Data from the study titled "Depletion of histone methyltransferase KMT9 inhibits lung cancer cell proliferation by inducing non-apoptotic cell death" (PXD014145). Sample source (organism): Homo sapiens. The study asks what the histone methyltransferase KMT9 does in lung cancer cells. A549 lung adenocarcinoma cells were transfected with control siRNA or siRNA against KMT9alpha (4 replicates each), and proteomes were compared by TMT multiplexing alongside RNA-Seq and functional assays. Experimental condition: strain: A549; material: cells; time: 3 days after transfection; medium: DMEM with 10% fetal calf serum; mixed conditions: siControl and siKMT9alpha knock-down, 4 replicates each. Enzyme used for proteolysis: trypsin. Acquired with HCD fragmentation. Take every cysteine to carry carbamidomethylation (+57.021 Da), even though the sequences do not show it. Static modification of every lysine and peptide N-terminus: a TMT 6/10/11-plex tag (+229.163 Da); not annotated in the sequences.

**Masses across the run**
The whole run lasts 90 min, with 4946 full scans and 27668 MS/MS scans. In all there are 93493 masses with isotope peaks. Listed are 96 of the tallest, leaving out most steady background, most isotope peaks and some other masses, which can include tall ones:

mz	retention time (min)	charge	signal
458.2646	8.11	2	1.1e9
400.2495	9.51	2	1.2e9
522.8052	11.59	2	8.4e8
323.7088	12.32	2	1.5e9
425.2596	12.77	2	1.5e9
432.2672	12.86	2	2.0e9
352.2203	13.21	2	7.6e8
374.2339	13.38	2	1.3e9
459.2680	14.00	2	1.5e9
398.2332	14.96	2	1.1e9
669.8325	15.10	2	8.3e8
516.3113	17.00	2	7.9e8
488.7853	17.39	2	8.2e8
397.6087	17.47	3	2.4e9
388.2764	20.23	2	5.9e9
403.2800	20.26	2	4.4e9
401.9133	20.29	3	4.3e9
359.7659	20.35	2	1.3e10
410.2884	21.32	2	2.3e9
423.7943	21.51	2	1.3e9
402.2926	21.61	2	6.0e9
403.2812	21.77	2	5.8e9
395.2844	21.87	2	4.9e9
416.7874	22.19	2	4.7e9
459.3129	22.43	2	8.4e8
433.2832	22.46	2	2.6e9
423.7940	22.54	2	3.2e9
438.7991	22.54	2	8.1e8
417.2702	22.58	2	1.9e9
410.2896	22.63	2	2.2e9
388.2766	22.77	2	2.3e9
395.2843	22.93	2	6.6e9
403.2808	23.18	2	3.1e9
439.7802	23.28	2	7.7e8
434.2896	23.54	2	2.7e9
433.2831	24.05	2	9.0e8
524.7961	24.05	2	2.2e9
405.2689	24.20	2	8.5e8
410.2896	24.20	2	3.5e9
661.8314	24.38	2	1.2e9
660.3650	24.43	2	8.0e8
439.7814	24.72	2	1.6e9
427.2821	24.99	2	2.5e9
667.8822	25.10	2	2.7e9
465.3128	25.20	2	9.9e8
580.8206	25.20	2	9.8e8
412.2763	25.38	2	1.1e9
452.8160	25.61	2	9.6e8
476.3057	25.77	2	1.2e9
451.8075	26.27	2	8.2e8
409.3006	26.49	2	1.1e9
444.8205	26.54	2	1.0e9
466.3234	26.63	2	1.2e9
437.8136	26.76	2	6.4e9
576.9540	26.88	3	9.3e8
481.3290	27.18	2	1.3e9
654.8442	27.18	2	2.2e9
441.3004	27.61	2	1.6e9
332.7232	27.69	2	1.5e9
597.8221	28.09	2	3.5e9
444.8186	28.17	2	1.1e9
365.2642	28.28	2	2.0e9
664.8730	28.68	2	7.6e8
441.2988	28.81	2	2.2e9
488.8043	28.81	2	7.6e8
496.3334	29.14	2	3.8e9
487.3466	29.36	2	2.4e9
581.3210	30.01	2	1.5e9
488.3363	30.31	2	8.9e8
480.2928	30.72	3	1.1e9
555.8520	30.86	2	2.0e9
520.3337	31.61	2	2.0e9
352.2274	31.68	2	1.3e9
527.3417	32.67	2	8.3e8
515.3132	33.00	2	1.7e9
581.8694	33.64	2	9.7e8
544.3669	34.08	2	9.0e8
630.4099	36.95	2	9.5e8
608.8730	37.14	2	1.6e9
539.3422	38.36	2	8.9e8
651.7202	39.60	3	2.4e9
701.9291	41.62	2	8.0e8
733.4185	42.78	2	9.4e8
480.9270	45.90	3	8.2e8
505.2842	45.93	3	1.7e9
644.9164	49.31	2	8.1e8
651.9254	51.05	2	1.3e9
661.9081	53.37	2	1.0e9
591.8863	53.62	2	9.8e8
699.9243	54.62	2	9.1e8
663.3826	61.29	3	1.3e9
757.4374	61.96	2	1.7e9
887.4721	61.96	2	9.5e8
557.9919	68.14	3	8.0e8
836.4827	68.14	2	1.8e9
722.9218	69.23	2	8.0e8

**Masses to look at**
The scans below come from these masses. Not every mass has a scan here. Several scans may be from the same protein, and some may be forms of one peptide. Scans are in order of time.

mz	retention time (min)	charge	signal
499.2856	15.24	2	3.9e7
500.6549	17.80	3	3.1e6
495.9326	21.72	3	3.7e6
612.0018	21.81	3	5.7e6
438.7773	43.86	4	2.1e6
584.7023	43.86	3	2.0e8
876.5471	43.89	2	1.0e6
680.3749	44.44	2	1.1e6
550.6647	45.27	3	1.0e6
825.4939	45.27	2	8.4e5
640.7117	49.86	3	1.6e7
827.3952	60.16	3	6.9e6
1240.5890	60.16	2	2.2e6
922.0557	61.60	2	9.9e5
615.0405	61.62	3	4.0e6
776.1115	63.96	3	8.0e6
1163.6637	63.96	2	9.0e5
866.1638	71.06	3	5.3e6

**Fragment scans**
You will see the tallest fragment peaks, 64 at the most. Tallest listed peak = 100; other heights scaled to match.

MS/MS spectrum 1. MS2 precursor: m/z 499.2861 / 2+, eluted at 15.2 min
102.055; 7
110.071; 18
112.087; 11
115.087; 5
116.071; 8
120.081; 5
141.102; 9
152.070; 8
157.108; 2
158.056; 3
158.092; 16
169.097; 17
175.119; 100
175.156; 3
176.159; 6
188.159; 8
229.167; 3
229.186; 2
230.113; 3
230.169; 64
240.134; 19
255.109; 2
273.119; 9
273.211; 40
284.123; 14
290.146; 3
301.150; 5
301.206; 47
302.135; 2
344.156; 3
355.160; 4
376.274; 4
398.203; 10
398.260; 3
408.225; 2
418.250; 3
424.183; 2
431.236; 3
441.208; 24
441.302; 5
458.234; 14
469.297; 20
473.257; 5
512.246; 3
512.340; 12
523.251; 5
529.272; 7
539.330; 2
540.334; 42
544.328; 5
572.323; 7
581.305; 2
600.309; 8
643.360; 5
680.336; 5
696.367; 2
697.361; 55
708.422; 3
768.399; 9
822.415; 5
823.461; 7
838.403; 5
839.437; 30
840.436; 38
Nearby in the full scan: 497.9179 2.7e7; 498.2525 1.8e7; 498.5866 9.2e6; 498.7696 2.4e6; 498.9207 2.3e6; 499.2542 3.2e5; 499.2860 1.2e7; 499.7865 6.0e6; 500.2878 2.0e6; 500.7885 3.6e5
Plausible peptides:
1. APAAPADR, probability 99%
Protein: Zinc finger CCCH domain-containing protein 18 (ZC3H18, Q86VM9)
Peak identities: y1+ (175.119); tag ion (230.169); y7+ (697.361); b1+ (301.206); b4+ (540.334); a1+ (273.211); y4-NH3+ (441.208); b3+ (469.297); int PAA (240.134); int PA (169.097); y1-NH3+ (158.092); y4+ (458.234); int PAD (284.123); a4+ (512.340); imm. R-NH3 (112.087); int PA-CO (141.102); y2-NH3+ (273.119); y6+ (600.309); y5+ (529.272); y7-NH3+ (680.336); a3+ (441.302); int PAAPAD (523.251); int APAD (355.160); y5-NH3+ (512.246); y3-NH3+ (344.156); y2+ (290.146); b6+ (708.422); b2+ (398.260); y1-H2O+ (157.108); int PAAPA (408.225)

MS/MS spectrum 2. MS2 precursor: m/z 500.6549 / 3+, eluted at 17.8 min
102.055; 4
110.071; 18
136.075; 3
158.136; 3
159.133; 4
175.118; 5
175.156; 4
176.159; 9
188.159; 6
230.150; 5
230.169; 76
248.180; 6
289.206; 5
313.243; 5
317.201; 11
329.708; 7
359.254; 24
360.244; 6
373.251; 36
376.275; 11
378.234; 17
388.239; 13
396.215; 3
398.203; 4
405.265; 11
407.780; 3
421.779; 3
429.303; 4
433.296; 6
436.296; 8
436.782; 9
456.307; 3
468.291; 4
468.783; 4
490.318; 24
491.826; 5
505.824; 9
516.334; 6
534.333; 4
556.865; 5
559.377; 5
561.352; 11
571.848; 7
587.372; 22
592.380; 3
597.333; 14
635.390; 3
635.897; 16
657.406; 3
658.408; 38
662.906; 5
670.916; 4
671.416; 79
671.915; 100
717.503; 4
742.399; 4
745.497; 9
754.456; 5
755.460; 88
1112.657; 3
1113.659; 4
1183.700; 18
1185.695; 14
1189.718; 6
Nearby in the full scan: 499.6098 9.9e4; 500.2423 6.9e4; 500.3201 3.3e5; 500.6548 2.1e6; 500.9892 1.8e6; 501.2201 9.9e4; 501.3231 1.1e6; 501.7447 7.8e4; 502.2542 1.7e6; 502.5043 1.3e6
Plausible peptides:
1. SAKPPAGGK, probability 99%
Protein: Zinc finger CCCH domain-containing protein 18 (ZC3H18, Q86VM9)
Peak identities: y6+ (755.460); tag ion (230.169); y5+ (658.408); b3++ (373.251); y3+ (490.318); y6++ (378.234); b2+ (388.239); y4+ (561.352); b1+ (317.201); y1+ (376.275); b6++ (505.824); b3+ (745.497); y5++ (329.708); a2+ (360.244); y2+ (433.296); y7++ (556.865); a1+ (289.206); a3+ (717.503); b7++ (534.333); b4++ (421.779); y8++ (592.380)

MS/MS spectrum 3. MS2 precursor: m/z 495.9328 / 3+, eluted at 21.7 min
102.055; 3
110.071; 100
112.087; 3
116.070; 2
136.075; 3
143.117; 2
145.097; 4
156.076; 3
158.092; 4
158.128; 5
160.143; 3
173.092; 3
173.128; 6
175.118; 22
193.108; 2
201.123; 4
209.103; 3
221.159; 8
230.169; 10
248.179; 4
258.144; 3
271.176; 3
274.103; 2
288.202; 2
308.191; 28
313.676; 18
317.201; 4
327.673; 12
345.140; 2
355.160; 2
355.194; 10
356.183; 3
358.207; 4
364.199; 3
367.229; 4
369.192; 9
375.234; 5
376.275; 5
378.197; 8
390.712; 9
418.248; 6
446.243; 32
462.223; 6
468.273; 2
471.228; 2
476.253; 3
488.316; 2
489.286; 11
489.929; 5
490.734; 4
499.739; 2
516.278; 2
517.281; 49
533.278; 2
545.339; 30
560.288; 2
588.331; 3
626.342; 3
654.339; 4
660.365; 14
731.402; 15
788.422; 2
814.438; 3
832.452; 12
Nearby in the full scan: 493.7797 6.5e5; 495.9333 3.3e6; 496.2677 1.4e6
Plausible peptides:
1. SEAHTADGISIR, probability 99%
Protein: DNA ligase 3 (LIG3, P49916)
Peak identities: imm. H (110.071); b3+ (517.281); b2+ (446.243); y5+ (545.339); y1+ (175.118); y7+ (731.402); y6+ (660.365); y8+ (832.452); b4++ (327.673); a3+ (489.286); tag ion (230.169); b5-H2O++ (369.192); b5++ (378.197); a2+ (418.248); int IS-CO (173.128); b7-H2O++ (462.223); p-H2O+++ (489.929); y3+ (375.234); int TA-CO (145.097); y1-NH3+ (158.092); int IS (201.123); b8-H2O++ (490.734); b4+ (654.339); y3-NH3+ (358.207); b1+ (317.201); y9-H2O++ (476.253); int AH (209.103); int GIS (258.144); imm. E (102.055); imm. R-NH3 (112.087); int TA (173.092); y8-H2O+ (814.438); a4+ (626.342); y2-NH3+ (271.176); b8++ (499.739); b7++ (471.228); y4+ (488.316); y2+ (288.202); int TADG (345.140)

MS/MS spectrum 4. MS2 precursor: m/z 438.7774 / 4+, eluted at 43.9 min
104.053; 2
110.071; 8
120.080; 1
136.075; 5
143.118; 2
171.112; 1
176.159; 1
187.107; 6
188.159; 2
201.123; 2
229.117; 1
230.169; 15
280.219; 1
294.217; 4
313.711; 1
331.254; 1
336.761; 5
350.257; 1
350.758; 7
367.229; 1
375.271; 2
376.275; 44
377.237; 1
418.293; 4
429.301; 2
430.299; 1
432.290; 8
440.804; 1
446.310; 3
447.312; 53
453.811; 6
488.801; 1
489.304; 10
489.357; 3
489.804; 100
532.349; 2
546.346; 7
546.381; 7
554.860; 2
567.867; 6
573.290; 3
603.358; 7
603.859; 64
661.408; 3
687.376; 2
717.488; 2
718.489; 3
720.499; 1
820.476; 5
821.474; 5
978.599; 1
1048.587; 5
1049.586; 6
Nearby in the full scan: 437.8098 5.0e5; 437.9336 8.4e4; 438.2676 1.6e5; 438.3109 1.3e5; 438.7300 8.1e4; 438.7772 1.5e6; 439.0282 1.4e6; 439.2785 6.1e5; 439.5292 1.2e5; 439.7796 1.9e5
Plausible peptides:
1. KLYDIDVAK, probability 99%
Protein: Large ribosomal subunit protein uL23 (RPL23A, P62750)
Peak identities: b4++ (489.804); b6++ (603.859); y2+ (447.312); y1+ (376.275); tag ion (230.169); b3++ (432.290); y3+ (546.381); b2++ (350.758); b5++ (546.346); imm. Y (136.075); b1++ (294.217); y4+ (661.408); int VA-CO (143.118); y2-H2O+ (429.301); int DI-CO (201.123); b4+ (978.599); int DI (229.117); int VA (171.112)

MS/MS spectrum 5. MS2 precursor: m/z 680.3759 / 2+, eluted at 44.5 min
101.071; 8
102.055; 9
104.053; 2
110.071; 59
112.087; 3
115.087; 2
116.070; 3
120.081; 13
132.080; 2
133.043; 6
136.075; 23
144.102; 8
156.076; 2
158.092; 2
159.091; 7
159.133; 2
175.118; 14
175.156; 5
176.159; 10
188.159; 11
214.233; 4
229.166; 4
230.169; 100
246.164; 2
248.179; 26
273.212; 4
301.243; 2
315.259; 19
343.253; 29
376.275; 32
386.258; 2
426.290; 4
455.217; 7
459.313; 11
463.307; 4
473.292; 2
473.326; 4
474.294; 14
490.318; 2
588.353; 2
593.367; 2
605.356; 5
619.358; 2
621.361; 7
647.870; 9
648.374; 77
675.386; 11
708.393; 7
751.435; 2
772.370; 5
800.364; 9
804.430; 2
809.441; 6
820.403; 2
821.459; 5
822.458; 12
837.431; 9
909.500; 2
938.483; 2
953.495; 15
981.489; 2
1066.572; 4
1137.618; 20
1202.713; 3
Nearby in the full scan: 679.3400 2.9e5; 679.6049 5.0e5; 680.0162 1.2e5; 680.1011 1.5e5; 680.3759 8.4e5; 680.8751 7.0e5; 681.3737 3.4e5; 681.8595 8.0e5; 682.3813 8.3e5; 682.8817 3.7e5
Plausible peptides:
1. IMFSEM[+15.9949]K, probability 85%
Protein: DNA ligase 3 (LIG3, P49916)
Peak identities: tag ion (230.169); p-CH4SO++ (648.374); y1+ (376.275); b1+ (343.253); a1+ (315.259); y6-CH4SO+ (953.495); b2+ (474.294); imm. F (120.081); y5-CH4SO+ (822.458); y4-CH4SO+ (675.386); y2-CH4SO+ (459.313); b5+ (837.431); imm. E (102.055); b4+ (708.393); b3+ (621.361); a5+ (809.441); y3-CH4SO+ (588.353); a3+ (593.367); imm. M (104.053)

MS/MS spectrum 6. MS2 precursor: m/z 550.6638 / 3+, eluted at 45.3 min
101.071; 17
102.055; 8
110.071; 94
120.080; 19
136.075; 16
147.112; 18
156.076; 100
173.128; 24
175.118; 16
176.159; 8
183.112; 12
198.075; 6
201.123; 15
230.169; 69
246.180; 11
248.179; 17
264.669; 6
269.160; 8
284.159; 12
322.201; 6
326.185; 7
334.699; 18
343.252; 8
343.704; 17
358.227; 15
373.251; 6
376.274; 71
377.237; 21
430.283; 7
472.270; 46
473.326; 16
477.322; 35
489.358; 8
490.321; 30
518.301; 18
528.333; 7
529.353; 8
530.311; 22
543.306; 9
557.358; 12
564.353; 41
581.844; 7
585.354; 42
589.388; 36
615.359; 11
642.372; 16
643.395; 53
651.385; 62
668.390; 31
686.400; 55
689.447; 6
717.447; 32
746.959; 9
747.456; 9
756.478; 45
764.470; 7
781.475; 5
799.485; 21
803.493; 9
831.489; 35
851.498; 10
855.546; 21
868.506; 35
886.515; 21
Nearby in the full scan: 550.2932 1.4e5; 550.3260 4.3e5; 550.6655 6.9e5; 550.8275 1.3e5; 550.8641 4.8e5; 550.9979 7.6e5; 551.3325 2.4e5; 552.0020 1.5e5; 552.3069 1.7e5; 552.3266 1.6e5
Plausible peptides:
1. QNLTLSLSSTK, probability 99%
Protein: Mitoguardin 1 (MIGA1, Q8NAN2)
Peak identities: y1+ (376.274); tag ion (230.169); y4+ (651.385); b4+ (686.400); b2+ (472.270); b3+ (585.354); y3+ (564.353); y2+ (477.322); b6-H2O+ (868.506); b4-H2O+ (668.390); b6+ (886.515); b5+ (799.485); imm. Q (101.071); b1+ (358.227); a3+ (557.358); y6+ (851.498); y5+ (764.470); b5-H2O+ (781.475)

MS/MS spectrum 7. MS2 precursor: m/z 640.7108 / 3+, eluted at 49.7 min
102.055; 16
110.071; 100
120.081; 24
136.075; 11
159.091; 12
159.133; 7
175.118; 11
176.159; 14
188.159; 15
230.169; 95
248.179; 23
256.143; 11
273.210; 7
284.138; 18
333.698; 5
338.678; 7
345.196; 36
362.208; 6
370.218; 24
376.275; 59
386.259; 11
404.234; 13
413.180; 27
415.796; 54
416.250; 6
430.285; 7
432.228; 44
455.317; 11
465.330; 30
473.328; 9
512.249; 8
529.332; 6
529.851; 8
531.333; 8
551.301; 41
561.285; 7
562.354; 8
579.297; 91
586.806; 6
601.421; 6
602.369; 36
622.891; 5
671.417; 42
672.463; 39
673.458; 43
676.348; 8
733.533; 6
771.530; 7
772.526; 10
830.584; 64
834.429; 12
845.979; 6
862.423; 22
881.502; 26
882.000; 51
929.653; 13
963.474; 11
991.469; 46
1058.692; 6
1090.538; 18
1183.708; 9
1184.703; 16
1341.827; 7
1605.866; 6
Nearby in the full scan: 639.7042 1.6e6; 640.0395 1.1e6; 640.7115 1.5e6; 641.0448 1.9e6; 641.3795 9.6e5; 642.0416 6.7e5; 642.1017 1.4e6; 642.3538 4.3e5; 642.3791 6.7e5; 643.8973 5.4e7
Plausible peptides:
1. DSFPWEVPKK, probability 99%
Protein: S-adenosylmethionine synthase isoform type-2 (MAT2A, P31153)
Peak identities: tag ion (230.169); b3+ (579.297); y3+ (830.584); y1+ (376.275); y3++ (415.796); b6+ (991.469); b2+ (432.228); y7++ (671.417); a3+ (551.301); b1+ (345.196); y4++ (465.330); int PWE (413.180); imm. F (120.081); b5+ (862.423); int PW (284.138); b7+ (1090.538); imm. E (102.055); a2+ (404.234); y4+ (929.653); a5+ (834.429); imm. W (159.091); a6+ (963.474); int PW-CO (256.143); int PK (455.317); b4+ (676.348); int PWEV (512.249); y5++ (529.851); b3-H2O+ (561.285); y7+ (1341.827); y2+ (733.533); y5+ (1058.692); y6++ (622.891)

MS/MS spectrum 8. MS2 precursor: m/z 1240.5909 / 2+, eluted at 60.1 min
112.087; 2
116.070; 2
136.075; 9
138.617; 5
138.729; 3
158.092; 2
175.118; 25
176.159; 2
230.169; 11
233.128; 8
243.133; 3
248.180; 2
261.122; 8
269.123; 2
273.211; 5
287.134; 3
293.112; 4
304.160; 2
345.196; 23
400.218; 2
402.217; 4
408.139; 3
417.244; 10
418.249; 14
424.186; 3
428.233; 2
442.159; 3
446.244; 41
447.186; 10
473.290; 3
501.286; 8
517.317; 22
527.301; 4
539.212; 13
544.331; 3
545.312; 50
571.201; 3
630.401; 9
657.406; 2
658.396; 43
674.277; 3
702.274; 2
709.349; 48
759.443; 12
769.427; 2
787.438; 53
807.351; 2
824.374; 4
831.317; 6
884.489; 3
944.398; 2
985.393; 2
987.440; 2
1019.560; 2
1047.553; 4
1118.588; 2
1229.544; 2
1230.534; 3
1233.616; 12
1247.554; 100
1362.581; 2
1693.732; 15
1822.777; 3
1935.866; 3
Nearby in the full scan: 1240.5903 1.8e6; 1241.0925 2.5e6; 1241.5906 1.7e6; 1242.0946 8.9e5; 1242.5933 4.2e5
Plausible peptides:
1. DTVLEPYADPYYDYEIER, probability 99%
Protein: Zinc finger CCCH domain-containing protein 18 (ZC3H18, Q86VM9)
Peak identities: y9+ (1247.554); b5+ (787.438); b3+ (545.312); y5+ (709.349); b4+ (658.396); b2+ (446.244); y1+ (175.118); b1+ (345.196); a3+ (517.317); y13+ (1693.732); a2+ (418.249); int DPYY (539.212); a5+ (759.443); b9+ (1233.616); tag ion (230.169); y3+ (417.244); int PYAD (447.186); a4+ (630.401); imm. Y (136.075); int PY (261.122); int PY-CO (233.128); int PYYDYE (831.317); b3-H2O+ (527.301); b7+ (1047.553); y6+ (824.374); int YE (293.112); y9-NH3+ (1230.534); y2-NH3+ (287.134); int PYY (424.186); int YYD (442.159); int LE (243.133); int DYE (408.139); b6+ (884.489); int YDYE (571.201); y15+ (1935.866); y14+ (1822.777); y10+ (1362.581); int PYYDY (702.274); y2+ (304.160); b2-H2O+ (428.233); y7+ (987.440); y9-H2O+ (1229.544); imm. R-NH3 (112.087); y3-NH3+ (400.218); a7+ (1019.560); b8+ (1118.588); y1-NH3+ (158.092); y6-NH3+ (807.351); b5-H2O+ (769.427)

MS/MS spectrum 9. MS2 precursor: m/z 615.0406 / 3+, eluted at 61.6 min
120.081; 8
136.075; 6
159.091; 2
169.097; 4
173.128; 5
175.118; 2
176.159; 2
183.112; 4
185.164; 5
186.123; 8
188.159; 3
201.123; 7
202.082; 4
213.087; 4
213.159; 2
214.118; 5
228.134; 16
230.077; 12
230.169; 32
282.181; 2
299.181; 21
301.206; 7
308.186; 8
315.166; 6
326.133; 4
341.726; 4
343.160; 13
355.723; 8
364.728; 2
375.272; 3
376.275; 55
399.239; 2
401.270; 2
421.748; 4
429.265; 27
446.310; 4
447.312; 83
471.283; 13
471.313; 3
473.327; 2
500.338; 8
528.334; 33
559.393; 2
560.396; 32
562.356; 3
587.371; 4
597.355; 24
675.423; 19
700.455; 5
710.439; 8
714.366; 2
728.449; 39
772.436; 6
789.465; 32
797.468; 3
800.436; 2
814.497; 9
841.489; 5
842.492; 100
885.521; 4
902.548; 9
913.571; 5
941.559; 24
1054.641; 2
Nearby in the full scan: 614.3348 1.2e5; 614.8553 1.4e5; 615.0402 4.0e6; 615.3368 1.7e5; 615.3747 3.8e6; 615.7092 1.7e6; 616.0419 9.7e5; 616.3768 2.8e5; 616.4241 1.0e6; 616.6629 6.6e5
Plausible peptides:
1. AQVSLNVLNDLAK, probability 99%
Protein: Utrophin (UTRN, P46939)
Peak identities: b6+ (842.492); y2+ (447.312); y1+ (376.275); b5+ (728.449); b3+ (528.334); tag ion (230.169); y3+ (560.396); y5+ (789.465); b2+ (429.265); b7+ (941.559); b4-H2O+ (597.355); y4+ (675.423); int QV (228.134); int LND (343.160); int ND (230.077); a6+ (814.497); y6+ (902.548); int NV-CO (186.123); a3+ (500.338); b5-H2O+ (710.439); int SL (201.123); b1+ (301.206); y5-NH3+ (772.436); int QVS (315.166); int VL-CO (185.164); a5+ (700.455); a7+ (913.571); int NV (214.118); int SL-CO (173.128); int SL-H2O (183.112); y6-NH3+ (885.521); int ND-CO (202.082); b8+ (1054.641); int VL (213.159); a2+ (401.270)

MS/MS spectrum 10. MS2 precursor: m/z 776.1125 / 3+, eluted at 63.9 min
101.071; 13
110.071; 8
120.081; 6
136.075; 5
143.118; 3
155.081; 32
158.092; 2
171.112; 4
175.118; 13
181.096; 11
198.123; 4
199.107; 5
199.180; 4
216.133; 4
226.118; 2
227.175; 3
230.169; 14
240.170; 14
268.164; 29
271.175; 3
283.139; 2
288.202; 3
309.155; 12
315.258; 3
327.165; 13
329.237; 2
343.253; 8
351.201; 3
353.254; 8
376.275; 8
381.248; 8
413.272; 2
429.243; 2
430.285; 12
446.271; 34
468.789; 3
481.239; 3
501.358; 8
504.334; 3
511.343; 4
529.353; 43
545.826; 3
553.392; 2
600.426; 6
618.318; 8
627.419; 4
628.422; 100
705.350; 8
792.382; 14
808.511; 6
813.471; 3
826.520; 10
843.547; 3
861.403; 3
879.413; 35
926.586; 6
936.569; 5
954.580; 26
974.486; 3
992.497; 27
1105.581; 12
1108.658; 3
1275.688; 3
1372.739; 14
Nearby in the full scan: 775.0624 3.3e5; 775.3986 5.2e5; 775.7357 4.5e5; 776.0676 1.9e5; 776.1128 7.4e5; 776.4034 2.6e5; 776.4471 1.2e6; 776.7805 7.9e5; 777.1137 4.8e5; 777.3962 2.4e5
Plausible peptides:
1. ISVVPTQPGLLLSSSGDGTLR, probability 99%
Protein: tRNA (guanine-N(7)-)-methyltransferase non-catalytic subunit WDR4 (WDR4, P57081)
Peak identities: b4+ (628.422); b3+ (529.353); y9+ (879.413); y4+ (446.271); int PG (155.081); int PGL (268.164); y10+ (992.497); b7+ (954.580); y8+ (792.382); tag ion (230.169); y14+ (1372.739); int PTQ (327.165); y1+ (175.118); imm. Q (101.071); int PTQ-H2O (309.155); b2+ (430.285); y11+ (1105.581); int PT-H2O (181.096); b6+ (826.520); b1+ (343.253); y7+ (705.350); int PGLL (381.248); y6+ (618.318); a3+ (501.358); b6-H2O+ (808.511); a4+ (600.426); a7+ (926.586); b7-H2O+ (936.569); int PT (199.107); int GL (171.112); b3-H2O+ (511.343); int LL-CO (199.180); int QP-CO (198.123); y2-NH3+ (271.175); b9+ (1108.658); y9-H2O+ (861.403); a1+ (315.258); int PTQPG (481.239); int LL (227.175); y13+ (1275.688); y2+ (288.202); y10-H2O+ (974.486); int GL-CO (143.118); y1-NH3+ (158.092); int QP (226.118); int QPG (283.139); y4-NH3+ (429.243)

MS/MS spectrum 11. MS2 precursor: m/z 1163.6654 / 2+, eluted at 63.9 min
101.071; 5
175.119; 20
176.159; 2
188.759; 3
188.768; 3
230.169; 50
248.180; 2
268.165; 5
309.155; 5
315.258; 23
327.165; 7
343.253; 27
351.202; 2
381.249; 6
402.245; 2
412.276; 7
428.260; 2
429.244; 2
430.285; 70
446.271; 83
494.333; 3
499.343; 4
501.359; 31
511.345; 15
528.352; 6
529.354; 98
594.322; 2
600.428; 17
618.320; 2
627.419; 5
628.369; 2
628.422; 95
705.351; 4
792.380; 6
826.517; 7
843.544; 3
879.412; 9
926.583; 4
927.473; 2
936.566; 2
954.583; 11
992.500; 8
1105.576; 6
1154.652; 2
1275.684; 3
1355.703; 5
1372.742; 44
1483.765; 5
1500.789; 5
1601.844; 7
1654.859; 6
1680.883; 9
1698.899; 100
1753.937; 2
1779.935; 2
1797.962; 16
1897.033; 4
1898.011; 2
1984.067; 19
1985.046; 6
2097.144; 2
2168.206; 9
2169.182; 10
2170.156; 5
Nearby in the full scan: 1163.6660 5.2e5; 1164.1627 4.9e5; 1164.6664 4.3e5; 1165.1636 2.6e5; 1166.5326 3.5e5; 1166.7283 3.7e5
Same neutral mass as scan 10, in a different charge state and at about the same time. Shared peaks include that scan's y6+, y7+, y8+, y9+, y10+, y11+, y13+ and y14+.
Plausible peptides:
1. ISVVPTQPGLLLSSSGDGTLR, probability 99%
Protein: tRNA (guanine-N(7)-)-methyltransferase non-catalytic subunit WDR4 (WDR4, P57081)
Peak identities: y17+ (1698.899); b3+ (529.354); b4+ (628.422); y4+ (446.271); b2+ (430.285); tag ion (230.169); y14+ (1372.742); a3+ (501.359); b1+ (343.253); a1+ (315.258); y1+ (175.119); y20+ (1984.067); a4+ (600.428); y18+ (1797.962); b3-H2O+ (511.345); b7+ (954.583); y17-H2O+ (1680.883); y9+ (879.412); y10+ (992.500); y16+ (1601.844); int PTQ (327.165); b2-H2O+ (412.276); b6+ (826.517); y11+ (1105.576); y8+ (792.380); int PGLL (381.249); y15+ (1500.789); y15-NH3+ (1483.765); int PGL (268.165); y14-NH3+ (1355.703); imm. Q (101.071); int PTQ-H2O (309.155); a7+ (926.583); y7+ (705.351); y19+ (1897.033); y13+ (1275.684); int PGLLL (494.333); p-H2O++ (1154.652); y4-H2O+ (428.260); b7-H2O+ (936.566); y4-NH3+ (429.244); int PTQPGL (594.322); y6+ (618.320)

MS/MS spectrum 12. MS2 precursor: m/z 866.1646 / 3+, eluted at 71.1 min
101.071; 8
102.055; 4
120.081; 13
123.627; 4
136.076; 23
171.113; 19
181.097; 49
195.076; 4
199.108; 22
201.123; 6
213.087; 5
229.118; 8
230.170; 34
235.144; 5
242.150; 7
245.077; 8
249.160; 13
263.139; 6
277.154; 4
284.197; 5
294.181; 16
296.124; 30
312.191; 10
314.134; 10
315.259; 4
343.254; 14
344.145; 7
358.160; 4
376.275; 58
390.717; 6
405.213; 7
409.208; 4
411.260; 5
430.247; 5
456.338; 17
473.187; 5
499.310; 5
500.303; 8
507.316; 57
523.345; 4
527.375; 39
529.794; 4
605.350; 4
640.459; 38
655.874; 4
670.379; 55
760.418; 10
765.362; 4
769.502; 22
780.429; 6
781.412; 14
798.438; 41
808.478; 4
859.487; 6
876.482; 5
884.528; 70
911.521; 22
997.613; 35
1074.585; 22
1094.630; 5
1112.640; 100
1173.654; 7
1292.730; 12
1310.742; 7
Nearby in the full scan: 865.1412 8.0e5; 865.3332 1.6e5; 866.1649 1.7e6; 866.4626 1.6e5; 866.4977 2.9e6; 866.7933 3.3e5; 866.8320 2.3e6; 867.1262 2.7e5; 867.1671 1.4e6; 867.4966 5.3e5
Plausible peptides:
1. LLAIEDIDPTLVYIQYMK, probability 99%
Protein: Cleavage stimulation factor subunit 3 (CSTF3, Q12996)
Peak identities: b8+ (1112.640); b6+ (884.528); y1+ (376.275); y2+ (507.316); y3+ (670.379); int PT-H2O (181.097); y4+ (798.438); b3+ (527.375); b4+ (640.459); b7+ (997.613); tag ion (230.170); int DPT-H2O (296.124); imm. Y (136.076); int PT (199.108); y5+ (911.521); b5+ (769.502); y6+ (1074.585); int PT-CO (171.113); b2+ (456.338); int PTL-H2O (294.181); y4-NH3+ (781.412); b1+ (343.254); int YI-CO (249.160); b10-H2O+ (1292.730); int DPT (314.134); int PTL (312.191); imm. Q (101.071); int ED (245.077); int DI (229.118); b10+ (1310.742); y7+ (1173.654); int IQ (242.150); int DID (344.145); int YIQ (405.213); int VY (263.139); int DI-CO (201.123); y4-H2O+ (780.429); int VY-CO (235.144); b8-H2O+ (1094.630); int PTLV (411.260); int DP (213.087); int EDID (473.187); int YI (277.154); int IED (358.160); imm. E (102.055); a1+ (315.259)

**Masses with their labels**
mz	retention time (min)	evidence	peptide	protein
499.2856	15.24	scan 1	APAAPADR	ZC3H18
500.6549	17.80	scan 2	SAKPPAGGK	ZC3H18
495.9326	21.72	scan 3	SEAHTADGISIR	LIG3
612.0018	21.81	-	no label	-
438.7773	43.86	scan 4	KLYDIDVAK	RPL23A
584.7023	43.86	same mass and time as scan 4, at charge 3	KLYDIDVAK	RPL23A
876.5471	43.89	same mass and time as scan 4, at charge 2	KLYDIDVAK	RPL23A
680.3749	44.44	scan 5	IMFSEM[+15.9949]K	LIG3
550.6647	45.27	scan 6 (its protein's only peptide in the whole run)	QNLTLSLSSTK	MIGA1 (rests on one peptide)
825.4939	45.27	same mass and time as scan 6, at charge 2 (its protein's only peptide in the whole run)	QNLTLSLSSTK	MIGA1 (rests on one peptide)
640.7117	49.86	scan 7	DSFPWEVPKK	MAT2A
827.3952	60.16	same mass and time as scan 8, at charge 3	DTVLEPYADPYYDYEIER	ZC3H18
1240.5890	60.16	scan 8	DTVLEPYADPYYDYEIER	ZC3H18
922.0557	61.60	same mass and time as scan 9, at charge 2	AQVSLNVLNDLAK	UTRN
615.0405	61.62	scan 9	AQVSLNVLNDLAK	UTRN
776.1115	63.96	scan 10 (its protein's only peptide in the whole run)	ISVVPTQPGLLLSSSGDGTLR	WDR4 (rests on one peptide)
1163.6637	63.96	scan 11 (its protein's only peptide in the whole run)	ISVVPTQPGLLLSSSGDGTLR	WDR4 (rests on one peptide)
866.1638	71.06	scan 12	LLAIEDIDPTLVYIQYMK	CSTF3

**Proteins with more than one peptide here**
- Scans 1, 2 and 8: 3 peptides of Zinc finger CCCH domain-containing protein 18 (ZC3H18, Q86VM9). These scans cover residues 361-378, 781-789 and 881-888 of its 953 residues.
- Scans 3 and 5: 2 peptides of DNA ligase 3 (LIG3, P49916). These scans cover residues 628-634 and 792-803 of its 1009 residues.